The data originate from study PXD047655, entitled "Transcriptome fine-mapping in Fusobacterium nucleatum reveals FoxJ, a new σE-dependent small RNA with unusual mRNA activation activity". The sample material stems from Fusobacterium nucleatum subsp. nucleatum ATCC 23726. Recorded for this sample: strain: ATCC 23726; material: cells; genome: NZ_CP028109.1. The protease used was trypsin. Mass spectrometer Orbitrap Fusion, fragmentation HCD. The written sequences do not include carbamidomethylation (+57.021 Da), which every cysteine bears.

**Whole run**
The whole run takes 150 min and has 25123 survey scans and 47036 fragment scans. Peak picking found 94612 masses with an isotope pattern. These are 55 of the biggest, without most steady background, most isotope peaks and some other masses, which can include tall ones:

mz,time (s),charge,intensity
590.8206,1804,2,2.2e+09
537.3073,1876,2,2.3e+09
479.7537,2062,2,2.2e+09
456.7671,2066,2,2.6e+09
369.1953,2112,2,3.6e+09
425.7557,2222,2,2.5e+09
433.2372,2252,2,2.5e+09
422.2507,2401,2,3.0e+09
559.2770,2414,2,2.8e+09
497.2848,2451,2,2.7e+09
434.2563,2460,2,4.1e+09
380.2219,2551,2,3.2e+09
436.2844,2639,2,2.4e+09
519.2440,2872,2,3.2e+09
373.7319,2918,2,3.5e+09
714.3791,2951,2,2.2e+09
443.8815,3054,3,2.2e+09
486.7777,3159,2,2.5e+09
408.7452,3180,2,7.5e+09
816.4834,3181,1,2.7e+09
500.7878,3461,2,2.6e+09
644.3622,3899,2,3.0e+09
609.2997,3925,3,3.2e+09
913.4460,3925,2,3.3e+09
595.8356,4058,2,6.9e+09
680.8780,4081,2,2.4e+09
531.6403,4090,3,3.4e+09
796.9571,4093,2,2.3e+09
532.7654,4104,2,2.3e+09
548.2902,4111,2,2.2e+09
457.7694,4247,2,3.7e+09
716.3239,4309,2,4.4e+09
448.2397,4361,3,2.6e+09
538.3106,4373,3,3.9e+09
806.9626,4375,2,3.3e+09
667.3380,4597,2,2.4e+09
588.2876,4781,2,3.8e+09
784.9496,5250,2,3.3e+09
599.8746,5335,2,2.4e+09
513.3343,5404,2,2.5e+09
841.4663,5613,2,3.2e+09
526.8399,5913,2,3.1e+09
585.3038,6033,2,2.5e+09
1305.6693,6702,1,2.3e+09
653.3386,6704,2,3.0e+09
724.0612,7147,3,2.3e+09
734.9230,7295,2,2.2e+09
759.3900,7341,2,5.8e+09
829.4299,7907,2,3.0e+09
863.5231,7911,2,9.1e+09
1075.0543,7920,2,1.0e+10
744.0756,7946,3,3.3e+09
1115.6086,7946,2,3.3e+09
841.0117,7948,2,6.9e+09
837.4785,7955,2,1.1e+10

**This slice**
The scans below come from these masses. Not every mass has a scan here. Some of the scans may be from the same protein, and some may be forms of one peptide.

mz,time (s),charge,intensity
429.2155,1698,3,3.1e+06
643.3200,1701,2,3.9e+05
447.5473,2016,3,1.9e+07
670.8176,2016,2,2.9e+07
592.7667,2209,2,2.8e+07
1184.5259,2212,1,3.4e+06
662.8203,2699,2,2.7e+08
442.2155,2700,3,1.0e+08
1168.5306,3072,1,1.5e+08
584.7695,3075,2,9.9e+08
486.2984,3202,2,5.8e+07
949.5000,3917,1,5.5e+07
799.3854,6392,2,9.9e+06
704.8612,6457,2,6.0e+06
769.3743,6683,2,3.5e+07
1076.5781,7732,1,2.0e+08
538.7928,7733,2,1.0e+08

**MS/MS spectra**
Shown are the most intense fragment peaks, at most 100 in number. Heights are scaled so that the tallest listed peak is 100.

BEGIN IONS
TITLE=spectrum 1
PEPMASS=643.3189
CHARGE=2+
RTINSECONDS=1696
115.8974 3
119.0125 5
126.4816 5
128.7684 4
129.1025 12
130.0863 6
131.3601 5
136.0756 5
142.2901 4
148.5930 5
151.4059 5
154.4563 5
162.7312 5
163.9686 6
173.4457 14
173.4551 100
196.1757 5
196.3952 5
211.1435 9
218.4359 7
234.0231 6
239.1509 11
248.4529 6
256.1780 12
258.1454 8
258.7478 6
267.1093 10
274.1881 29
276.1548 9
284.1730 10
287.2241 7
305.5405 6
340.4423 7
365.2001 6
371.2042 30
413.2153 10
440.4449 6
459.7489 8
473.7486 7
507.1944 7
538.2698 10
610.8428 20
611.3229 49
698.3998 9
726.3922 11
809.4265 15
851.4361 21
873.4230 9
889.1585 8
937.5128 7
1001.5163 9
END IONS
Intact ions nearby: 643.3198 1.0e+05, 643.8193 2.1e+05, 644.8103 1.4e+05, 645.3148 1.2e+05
Plausible peptides:
  VRN[Deamidated]ANAVM[Oxidation]HEK: 0.95
From: Small ribosomal subunit protein uS8 (rpsH, Q8RIH0)
Interpreted peaks:
mz,ion
129.10,y1-H2O
130.09,y1-NH3
239.15,b2-NH3
256.18,b2
258.15,y2-H2O
276.15,y2
371.20,b3
413.22,y3
538.27,b5-H2O
611.32,precursor-CH4SO^2
698.40,a7
726.39,b7
809.43,b8-CH4SO
851.44,y8-CH4SO
873.42,b8

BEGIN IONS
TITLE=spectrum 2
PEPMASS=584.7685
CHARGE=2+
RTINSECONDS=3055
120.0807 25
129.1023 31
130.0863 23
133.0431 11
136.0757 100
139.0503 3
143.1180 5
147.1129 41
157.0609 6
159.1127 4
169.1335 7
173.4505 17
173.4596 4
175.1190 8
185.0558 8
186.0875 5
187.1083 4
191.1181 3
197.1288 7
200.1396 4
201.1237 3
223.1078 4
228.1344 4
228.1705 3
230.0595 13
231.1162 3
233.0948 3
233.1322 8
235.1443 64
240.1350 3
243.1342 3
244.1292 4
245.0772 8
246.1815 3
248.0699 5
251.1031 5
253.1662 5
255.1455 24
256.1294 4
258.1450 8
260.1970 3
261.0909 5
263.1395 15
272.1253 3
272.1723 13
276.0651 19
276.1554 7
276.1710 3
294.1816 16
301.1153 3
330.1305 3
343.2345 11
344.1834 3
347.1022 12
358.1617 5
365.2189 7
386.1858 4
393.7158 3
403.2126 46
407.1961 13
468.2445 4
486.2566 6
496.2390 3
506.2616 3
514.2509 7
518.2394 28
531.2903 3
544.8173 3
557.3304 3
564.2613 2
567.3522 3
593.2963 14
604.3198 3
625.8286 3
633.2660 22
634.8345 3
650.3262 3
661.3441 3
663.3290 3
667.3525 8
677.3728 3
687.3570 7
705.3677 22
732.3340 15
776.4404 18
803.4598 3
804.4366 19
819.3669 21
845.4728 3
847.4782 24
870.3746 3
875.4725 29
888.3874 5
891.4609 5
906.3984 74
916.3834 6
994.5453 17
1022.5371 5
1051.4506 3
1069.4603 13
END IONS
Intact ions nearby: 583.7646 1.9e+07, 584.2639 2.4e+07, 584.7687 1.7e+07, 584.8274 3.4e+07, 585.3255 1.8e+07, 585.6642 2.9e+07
Plausible peptides:
  VYSSVDDMPR: 0.99
From: Small ribosomal subunit protein uS8 (rpsH, Q8RIH0)
Interpreted peaks:
mz,ion
136.08,immonium Y
159.11,internal-SV-CO
175.12,y1
187.11,internal-SV
223.11,internal-YS-CO
235.14,a2
251.10,internal-YS
255.15,y2-NH3
263.14,b2
272.17,y2
330.13,internal-VDD
358.16,y6-NH3^2
386.19,y3-NH3
403.21,y3
518.24,y4
633.27,y5
732.33,y6
819.37,y7
888.39,y8-H2O
906.40,y8
1051.45,y9-H2O
1069.46,y9

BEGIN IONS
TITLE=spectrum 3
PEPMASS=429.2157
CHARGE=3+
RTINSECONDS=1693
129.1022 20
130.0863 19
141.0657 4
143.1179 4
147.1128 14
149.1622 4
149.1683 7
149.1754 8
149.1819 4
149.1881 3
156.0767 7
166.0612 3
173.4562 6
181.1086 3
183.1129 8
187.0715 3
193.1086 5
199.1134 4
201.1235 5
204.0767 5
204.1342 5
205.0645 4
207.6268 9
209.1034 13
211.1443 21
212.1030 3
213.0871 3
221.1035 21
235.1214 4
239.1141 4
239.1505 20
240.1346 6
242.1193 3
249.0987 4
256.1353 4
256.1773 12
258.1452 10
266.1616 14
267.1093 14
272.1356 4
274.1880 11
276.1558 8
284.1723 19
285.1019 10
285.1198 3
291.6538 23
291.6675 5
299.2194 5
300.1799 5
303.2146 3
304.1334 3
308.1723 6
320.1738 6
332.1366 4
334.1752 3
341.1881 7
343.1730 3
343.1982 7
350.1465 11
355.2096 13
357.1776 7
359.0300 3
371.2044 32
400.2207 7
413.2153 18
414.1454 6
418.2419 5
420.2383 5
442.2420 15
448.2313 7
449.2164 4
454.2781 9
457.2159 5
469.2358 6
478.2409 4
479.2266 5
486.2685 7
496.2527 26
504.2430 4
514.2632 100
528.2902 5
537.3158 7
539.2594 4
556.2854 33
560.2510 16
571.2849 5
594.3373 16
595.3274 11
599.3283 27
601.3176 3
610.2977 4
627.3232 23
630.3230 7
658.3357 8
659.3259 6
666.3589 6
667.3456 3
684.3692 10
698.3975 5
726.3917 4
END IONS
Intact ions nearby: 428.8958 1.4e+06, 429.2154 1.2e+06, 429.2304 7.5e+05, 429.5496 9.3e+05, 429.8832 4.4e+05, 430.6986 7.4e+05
The same neutral mass as scan 1, in a different charge state and at about the same time. Recurring here: that scan's b2, b3, b7, y2 and y3.
Plausible peptides:
  VRN[Deamidated]ANAVM[Oxidation]HEK: 0.98
From: Small ribosomal subunit protein uS8 (rpsH, Q8RIH0)
Interpreted peaks:
mz,ion
129.10,y1-H2O
130.09,y1-NH3
147.11,y1
239.15,b2-NH3
256.18,b2
258.15,y2-H2O
276.16,y2
343.17,internal-RN[Deamidated]A
371.20,b3
413.22,y3
414.15,internal-M[Oxidation]HE
442.24,b4
449.22,y8-H2O^2
457.22,internal-RN[Deamidated]AN
496.25,y4-CH4SO
528.29,a5
539.26,b5-NH3
556.29,b5
560.25,y4
599.33,a6
610.30,b6-NH3
627.32,b6
659.33,y5
666.36,y6-CH4SO
698.40,a7
726.39,b7

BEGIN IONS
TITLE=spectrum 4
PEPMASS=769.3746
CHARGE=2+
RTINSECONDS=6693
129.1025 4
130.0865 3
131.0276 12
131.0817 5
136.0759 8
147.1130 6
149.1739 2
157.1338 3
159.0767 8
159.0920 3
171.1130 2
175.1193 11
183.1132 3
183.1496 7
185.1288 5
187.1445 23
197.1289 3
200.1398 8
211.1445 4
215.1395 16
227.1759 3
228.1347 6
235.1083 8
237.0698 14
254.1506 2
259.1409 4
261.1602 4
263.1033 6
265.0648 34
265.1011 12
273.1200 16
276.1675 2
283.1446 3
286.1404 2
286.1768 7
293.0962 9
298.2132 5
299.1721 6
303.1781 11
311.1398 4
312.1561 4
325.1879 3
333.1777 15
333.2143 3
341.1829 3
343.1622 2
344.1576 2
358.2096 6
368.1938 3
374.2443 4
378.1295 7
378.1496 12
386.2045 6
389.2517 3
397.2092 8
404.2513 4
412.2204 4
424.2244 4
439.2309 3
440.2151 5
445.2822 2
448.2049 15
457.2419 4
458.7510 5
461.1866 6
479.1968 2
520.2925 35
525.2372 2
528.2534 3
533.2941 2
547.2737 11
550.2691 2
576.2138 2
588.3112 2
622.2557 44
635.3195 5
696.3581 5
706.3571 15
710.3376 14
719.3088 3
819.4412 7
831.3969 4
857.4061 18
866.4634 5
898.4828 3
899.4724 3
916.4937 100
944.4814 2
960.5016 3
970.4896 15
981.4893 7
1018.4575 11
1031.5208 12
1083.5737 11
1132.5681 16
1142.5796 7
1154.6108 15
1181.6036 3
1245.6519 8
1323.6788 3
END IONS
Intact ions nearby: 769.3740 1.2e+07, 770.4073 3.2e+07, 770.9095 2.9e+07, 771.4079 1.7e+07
Plausible peptides: not identified

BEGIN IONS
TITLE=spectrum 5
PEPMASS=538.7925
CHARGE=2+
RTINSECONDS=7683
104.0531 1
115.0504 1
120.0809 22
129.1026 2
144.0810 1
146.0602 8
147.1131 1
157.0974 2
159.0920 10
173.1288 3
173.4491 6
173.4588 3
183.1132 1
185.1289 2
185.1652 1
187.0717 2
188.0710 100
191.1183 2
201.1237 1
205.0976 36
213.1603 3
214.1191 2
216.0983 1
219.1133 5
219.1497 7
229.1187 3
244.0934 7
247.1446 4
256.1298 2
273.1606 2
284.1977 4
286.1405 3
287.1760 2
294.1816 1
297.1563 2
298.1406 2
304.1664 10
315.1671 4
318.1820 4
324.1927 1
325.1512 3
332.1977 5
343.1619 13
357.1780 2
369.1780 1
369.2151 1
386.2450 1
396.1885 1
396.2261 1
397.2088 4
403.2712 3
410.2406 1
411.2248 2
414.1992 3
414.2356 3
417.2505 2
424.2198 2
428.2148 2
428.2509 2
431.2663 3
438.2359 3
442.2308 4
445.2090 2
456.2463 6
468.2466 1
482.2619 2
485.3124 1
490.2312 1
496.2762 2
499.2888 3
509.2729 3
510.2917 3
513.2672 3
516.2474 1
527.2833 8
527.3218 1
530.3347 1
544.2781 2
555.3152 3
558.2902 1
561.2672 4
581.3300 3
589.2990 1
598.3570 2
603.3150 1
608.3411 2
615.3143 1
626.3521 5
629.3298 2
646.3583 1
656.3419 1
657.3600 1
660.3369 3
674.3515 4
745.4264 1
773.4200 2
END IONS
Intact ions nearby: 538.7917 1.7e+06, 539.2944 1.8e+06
Plausible peptides:
  VGGEVLAFVW: 0.99
From: Small ribosomal subunit protein uS8 (rpsH, Q8RIH0)
Interpreted peaks:
mz,ion
120.08,immonium F
129.10,a2
157.10,b2
159.09,immonium W
205.10,y1
214.12,b3
244.09,internal-GGE
284.20,internal-VLA
286.14,internal-GEV
304.17,y2
315.17,a4
318.18,internal-AFV
325.15,b4-H2O
332.20,internal-LAF
343.16,b4
414.24,a5
424.22,b5-H2O
431.27,internal-VLAF
442.23,b5
527.32,a6
555.32,b6
598.36,a7
608.34,b7-H2O
626.35,b7
745.43,a8
773.42,b8

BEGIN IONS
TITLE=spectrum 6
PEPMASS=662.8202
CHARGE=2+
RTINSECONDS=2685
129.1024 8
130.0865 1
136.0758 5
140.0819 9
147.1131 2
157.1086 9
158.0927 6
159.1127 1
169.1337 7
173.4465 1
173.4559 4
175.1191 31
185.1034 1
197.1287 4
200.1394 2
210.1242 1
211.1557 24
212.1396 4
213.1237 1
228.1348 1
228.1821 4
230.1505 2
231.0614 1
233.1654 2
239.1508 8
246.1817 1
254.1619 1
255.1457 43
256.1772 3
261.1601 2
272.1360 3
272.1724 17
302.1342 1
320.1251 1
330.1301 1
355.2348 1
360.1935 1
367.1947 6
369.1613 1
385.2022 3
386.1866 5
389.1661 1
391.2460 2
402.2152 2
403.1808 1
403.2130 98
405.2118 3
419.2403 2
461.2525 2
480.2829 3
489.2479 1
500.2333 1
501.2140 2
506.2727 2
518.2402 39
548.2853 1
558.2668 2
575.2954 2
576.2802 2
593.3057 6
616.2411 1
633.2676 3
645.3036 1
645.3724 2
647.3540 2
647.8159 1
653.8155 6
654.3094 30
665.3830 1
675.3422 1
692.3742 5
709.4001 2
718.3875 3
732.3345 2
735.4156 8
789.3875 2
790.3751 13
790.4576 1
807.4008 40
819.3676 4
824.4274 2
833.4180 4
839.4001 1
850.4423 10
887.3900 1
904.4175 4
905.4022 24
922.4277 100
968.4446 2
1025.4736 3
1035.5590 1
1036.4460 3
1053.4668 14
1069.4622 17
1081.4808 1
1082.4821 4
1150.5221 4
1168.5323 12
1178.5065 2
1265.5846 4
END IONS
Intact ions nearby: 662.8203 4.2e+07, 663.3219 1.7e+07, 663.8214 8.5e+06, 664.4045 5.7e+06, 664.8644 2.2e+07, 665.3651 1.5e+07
Compared with scan 2, the neutral mass is about 156.10 Da heavier. Shared peaks include that scan's y1, y2, y3, y4, y5, y6, y7 and y9. Moved by the same mass: scan 2's b2 to 419.24 (b3 here).
Plausible peptides:
  RVYSSVDDMPR: 0.99
From: Small ribosomal subunit protein uS8 (rpsH, Q8RIH0)
Interpreted peaks:
mz,ion
136.08,immonium Y
157.11,y1-H2O
158.09,y1-NH3
175.12,y1
228.18,a2
231.06,internal-DD
239.15,b2-NH3
254.16,y2-H2O
255.15,y2-NH3
256.18,b2
272.17,y2
302.13,internal-SVD
330.13,internal-VDD
385.20,y3-H2O
386.19,y3-NH3
389.17,internal-SSVD
391.25,a3
402.22,b3-NH3
403.21,y3
419.24,b3
489.25,b4-NH3
500.23,y4-H2O
501.21,y4-NH3
506.27,b4
518.24,y4
575.30,b5-H2O
576.28,b5-NH3
593.31,b5
616.24,y5-NH3
633.27,y5
653.82,precursor-H2O^2
654.31,precursor-NH3^2
675.34,b6-NH3
692.37,b6
732.33,y6
789.39,b7-H2O
790.38,b7-NH3
807.40,b7
819.37,y7
904.42,b8-H2O
905.40,b8-NH3
922.43,b8
1025.47,a9
1036.45,b9-NH3
1053.47,b9
1069.46,y9
1150.52,b10
1168.53,y10

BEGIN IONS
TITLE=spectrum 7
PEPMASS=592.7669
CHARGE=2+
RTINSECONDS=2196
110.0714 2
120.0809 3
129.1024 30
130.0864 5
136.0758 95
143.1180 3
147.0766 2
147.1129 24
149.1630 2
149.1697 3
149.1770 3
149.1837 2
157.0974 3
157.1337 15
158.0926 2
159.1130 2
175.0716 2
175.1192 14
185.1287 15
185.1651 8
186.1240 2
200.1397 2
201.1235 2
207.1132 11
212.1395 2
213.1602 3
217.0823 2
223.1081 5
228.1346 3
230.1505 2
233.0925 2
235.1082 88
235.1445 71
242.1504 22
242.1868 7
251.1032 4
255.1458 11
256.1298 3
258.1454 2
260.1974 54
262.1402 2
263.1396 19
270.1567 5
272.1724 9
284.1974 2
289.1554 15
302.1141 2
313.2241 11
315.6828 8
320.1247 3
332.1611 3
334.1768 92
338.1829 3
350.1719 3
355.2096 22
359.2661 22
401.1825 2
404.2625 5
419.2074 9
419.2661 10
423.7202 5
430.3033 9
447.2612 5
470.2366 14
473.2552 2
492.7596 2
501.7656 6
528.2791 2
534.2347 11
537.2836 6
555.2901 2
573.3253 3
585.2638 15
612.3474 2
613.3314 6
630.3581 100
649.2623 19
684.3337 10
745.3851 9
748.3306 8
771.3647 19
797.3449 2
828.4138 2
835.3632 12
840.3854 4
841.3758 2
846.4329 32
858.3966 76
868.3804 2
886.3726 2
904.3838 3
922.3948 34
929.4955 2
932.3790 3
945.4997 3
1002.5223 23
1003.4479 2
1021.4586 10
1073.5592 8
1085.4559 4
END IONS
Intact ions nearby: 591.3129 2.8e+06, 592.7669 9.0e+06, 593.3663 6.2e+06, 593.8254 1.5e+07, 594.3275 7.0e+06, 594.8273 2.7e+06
Compared with scan 2, the neutral mass is about 16.00 Da heavier. Shared peaks include scan 2's b2, y1 and y2. Shifted by that mass: scan 2's y3 to 419.21, y4 to 534.23, y5 to 649.26, y6 to 748.33, y7 to 835.36.
Plausible peptides:
  VYSSVDDM[Oxidation]PR: 0.99
From: Small ribosomal subunit protein uS8 (rpsH, Q8RIH0)
Interpreted peaks:
mz,ion
136.08,immonium Y
158.09,y1-NH3
175.12,y1
235.14,a2
255.15,y2-NH3
263.14,b2
272.17,y2
332.16,b3-H2O
350.17,b3
355.21,y3-CH4SO
419.21,y3
470.24,y4-CH4SO
534.23,y4
585.26,y5-CH4SO
649.26,y5
684.33,y6-CH4SO
748.33,y6
771.36,y7-CH4SO
835.36,y7
858.40,y8-CH4SO
904.38,y8-H2O
922.39,y8
1021.46,y9-CH4SO
1085.46,y9

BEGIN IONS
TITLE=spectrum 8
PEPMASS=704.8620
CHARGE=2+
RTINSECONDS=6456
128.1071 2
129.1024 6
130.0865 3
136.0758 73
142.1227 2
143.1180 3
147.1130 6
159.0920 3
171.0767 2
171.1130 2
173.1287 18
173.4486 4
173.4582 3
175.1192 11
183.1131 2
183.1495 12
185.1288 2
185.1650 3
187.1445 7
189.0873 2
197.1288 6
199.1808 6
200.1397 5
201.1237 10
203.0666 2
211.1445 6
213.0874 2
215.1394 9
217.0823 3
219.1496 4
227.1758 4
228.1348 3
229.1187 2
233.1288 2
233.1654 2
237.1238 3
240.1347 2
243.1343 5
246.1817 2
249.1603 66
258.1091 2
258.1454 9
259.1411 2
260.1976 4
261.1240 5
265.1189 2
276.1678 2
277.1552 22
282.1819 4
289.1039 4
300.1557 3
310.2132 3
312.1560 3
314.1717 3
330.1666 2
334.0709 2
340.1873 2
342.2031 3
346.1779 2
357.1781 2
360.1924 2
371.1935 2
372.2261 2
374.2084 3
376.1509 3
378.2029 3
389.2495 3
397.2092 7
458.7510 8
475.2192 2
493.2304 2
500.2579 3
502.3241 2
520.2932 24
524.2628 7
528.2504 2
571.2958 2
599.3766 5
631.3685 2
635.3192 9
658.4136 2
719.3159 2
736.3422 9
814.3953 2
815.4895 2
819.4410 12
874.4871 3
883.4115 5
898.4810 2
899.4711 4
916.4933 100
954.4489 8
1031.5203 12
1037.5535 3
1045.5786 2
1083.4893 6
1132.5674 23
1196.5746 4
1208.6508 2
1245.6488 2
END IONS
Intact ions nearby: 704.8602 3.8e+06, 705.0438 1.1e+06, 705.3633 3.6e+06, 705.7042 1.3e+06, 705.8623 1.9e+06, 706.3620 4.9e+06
Plausible peptides:
  YLTDPIADMLTR: 0.99
From: Small ribosomal subunit protein uS8 (rpsH, Q8RIH0)
Interpreted peaks:
mz,ion
136.08,immonium Y
175.12,y1
183.15,internal-PI-CO
185.13,internal-IA
189.09,internal-TD-CO
211.14,internal-PI
213.09,internal-DP
217.08,internal-TD
249.16,a2
259.14,b2-H2O
276.17,y2
277.16,b2
282.18,internal-PIA
300.16,internal-IAD
312.16,internal-LTD-H2O
330.17,internal-LTD
346.18,internal-MLT
360.19,b3-H2O
372.23,y3-NH3
378.20,b3
389.25,y3
397.21,internal-DPIA
458.75,y8^2
475.22,b4-H2O
493.23,b4
520.29,y4
528.25,internal-PIADM
635.32,y5
819.44,y7
898.48,y8-H2O
899.47,y8-NH3
916.49,y8
1031.52,y9
1132.57,y10
1245.65,y11
Looks chimeric with: ITLEAFPDYWR [z=2] - b2 215.14, y3 524.26, y5 736.34, y6 883.41, y7 954.45, y8 1083.49, y9 1196.57

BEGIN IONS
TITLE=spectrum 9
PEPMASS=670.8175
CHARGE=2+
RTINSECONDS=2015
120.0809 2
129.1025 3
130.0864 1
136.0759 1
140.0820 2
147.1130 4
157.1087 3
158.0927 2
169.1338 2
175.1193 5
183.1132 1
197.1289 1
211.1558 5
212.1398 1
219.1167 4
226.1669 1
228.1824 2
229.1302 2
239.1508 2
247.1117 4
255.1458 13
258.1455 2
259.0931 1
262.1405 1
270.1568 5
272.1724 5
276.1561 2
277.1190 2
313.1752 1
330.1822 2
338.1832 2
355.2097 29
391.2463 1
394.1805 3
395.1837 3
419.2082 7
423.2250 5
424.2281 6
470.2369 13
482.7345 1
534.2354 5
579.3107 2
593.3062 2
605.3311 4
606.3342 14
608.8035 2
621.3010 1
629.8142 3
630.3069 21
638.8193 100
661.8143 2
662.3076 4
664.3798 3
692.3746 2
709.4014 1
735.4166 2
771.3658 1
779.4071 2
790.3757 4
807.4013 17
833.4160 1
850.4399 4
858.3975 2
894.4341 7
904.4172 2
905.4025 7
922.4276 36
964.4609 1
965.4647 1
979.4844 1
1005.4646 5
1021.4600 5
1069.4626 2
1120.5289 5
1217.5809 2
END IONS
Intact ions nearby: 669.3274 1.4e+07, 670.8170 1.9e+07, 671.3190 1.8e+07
Compared with scan 6, the neutral mass is about 15.99 Da heavier. Shared peaks include scan 6's b5, b6, b7, b8, y1 and y2. Moved by the same mass: scan 6's b9 to 1069.46, y3 to 419.21, y4 to 534.24.
Plausible peptides:
  RVYSSVDDM[Oxidation]PR: 0.99
From: Small ribosomal subunit protein uS8 (rpsH, Q8RIH0)
Interpreted peaks:
mz,ion
136.08,immonium Y
157.11,y1-H2O
158.09,y1-NH3
175.12,y1
228.18,a2
239.15,b2-NH3
255.15,y2-NH3
272.17,y2
355.21,y3-CH4SO
391.25,a3
419.21,y3
470.24,y4-CH4SO
534.24,y4
593.31,b5
638.82,precursor-CH4SO^2
661.81,precursor-H2O^2
662.31,precursor-NH3^2
664.38,a6
692.37,b6
771.37,y7-CH4SO
779.41,a7
790.38,b7-NH3
807.40,b7
858.40,y8-CH4SO
894.43,a8
904.42,b8-H2O
905.40,b8-NH3
922.43,b8
1005.46,b9-CH4SO
1021.46,y9-CH4SO
1069.46,b9
1120.53,y10-CH4SO

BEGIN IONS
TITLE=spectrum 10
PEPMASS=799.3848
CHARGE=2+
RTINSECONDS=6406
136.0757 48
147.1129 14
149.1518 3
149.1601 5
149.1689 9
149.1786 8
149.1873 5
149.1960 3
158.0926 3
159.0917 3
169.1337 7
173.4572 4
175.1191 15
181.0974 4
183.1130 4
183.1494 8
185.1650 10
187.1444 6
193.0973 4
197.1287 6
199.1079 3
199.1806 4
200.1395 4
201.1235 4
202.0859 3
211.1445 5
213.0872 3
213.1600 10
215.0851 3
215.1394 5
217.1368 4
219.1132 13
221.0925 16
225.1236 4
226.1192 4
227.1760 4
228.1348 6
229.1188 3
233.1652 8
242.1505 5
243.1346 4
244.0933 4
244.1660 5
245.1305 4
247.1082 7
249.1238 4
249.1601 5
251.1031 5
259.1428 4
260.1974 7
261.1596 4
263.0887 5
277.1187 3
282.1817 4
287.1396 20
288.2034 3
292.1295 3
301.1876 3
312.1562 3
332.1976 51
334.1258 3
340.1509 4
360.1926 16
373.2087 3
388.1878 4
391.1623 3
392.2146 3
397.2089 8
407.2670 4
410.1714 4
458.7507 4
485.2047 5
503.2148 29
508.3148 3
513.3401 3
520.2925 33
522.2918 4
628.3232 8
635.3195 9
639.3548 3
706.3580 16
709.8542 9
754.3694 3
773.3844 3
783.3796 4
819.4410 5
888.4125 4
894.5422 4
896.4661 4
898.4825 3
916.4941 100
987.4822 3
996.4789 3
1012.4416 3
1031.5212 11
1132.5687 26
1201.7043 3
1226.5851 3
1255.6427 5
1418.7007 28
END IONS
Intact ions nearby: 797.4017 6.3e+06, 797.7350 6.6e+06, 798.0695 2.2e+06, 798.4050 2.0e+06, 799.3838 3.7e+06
Compared with scan 8, the neutral mass is about 189.05 Da heavier. Recurring here: that scan's y1, y4, y5, y7, y8, y8^2, y9 and y10.
Plausible peptides:
  [Acetyl]-M[Oxidation]YLTDPIADMLTR: 0.99
From: Small ribosomal subunit protein uS8 (rpsH, Q8RIH0)
Interpreted peaks:
mz,ion
136.08,immonium Y
158.09,y1-NH3
175.12,y1
259.14,y2-NH3
282.18,internal-PIA
397.21,internal-DPIA
458.75,y8^2
520.29,y4
635.32,y5
706.36,y6
819.44,y7
898.48,y8-H2O
916.49,y8
1031.52,y9
1132.57,y10

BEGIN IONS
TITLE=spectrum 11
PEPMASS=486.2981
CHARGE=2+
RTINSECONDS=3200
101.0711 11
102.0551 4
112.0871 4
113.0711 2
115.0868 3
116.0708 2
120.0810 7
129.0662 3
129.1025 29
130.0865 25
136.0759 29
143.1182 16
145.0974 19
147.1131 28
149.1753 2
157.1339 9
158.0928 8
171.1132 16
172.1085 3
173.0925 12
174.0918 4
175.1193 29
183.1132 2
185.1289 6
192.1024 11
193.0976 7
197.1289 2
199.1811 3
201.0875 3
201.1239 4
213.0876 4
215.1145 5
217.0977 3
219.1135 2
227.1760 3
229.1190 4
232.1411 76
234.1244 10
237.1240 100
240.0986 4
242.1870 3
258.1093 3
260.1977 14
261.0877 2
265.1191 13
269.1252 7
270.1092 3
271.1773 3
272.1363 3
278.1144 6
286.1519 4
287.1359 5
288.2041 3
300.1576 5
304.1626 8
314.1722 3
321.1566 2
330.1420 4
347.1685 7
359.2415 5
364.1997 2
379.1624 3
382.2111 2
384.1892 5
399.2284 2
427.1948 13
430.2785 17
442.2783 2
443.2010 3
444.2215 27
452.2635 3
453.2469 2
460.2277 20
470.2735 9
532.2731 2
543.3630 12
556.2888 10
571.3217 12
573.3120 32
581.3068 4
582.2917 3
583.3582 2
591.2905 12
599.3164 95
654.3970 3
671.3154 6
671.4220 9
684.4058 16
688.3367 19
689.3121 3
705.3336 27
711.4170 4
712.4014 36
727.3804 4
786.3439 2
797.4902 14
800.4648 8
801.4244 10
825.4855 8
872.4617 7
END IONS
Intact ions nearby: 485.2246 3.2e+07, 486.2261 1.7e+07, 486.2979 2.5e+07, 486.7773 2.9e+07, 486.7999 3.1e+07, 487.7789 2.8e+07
Plausible peptides:
  ERIAEILK: 0.99
From: Small ribosomal subunit protein uS8 (rpsH, Q8RIH0)
Interpreted peaks:
mz,ion
102.06,a1
112.09,immonium R-NH3
129.10,y1-H2O
130.09,y1-NH3
147.11,y1
242.19,y2-H2O
260.20,y2
269.13,b2-NH3
286.15,b2
314.17,internal-IAE
382.21,b3-NH3
442.28,a4
452.26,b4-H2O
453.25,b4-NH3
470.27,b4
571.32,a5
581.31,b5-H2O
582.29,b5-NH3
599.32,b5
684.41,a6
712.40,b6
797.49,a7
825.49,b7
Looks chimeric with: TYNFPDGR [z=2] - y1 175.12, y2 232.14, b2 265.12, y3 347.17, b3 379.16, y4 444.22, y5 591.29, y6 705.33

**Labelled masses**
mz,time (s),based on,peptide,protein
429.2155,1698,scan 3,VRN[Deamidated]ANAVM[Oxidation]HEK,rpsH
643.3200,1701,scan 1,VRN[Deamidated]ANAVM[Oxidation]HEK,rpsH
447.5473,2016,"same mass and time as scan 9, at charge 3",RVYSSVDDM[Oxidation]PR,rpsH
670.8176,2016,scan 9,RVYSSVDDM[Oxidation]PR,rpsH
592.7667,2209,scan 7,VYSSVDDM[Oxidation]PR,rpsH
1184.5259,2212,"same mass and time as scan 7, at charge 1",VYSSVDDM[Oxidation]PR,rpsH
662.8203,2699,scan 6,RVYSSVDDMPR,rpsH
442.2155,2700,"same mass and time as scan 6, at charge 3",RVYSSVDDMPR,rpsH
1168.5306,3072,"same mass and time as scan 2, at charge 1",VYSSVDDMPR,rpsH
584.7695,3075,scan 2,VYSSVDDMPR,rpsH
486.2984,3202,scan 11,ERIAEILK,rpsH
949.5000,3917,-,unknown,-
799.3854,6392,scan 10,[Acetyl]-M[Oxidation]YLTDPIADMLTR,rpsH
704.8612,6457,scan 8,YLTDPIADMLTR,rpsH
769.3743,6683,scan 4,unknown,-
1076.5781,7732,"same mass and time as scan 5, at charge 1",VGGEVLAFVW,rpsH
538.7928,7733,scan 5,VGGEVLAFVW,rpsH

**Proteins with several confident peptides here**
- Scans 1, 2, 3, 5, 6, 7, 8, 9, 10 and 11: 7 peptides of Small ribosomal subunit protein uS8 (rpsH, Q8RIH0). These scans cover residues 1-24, 34-41, 86-96 and 123-132 of its 132 residues.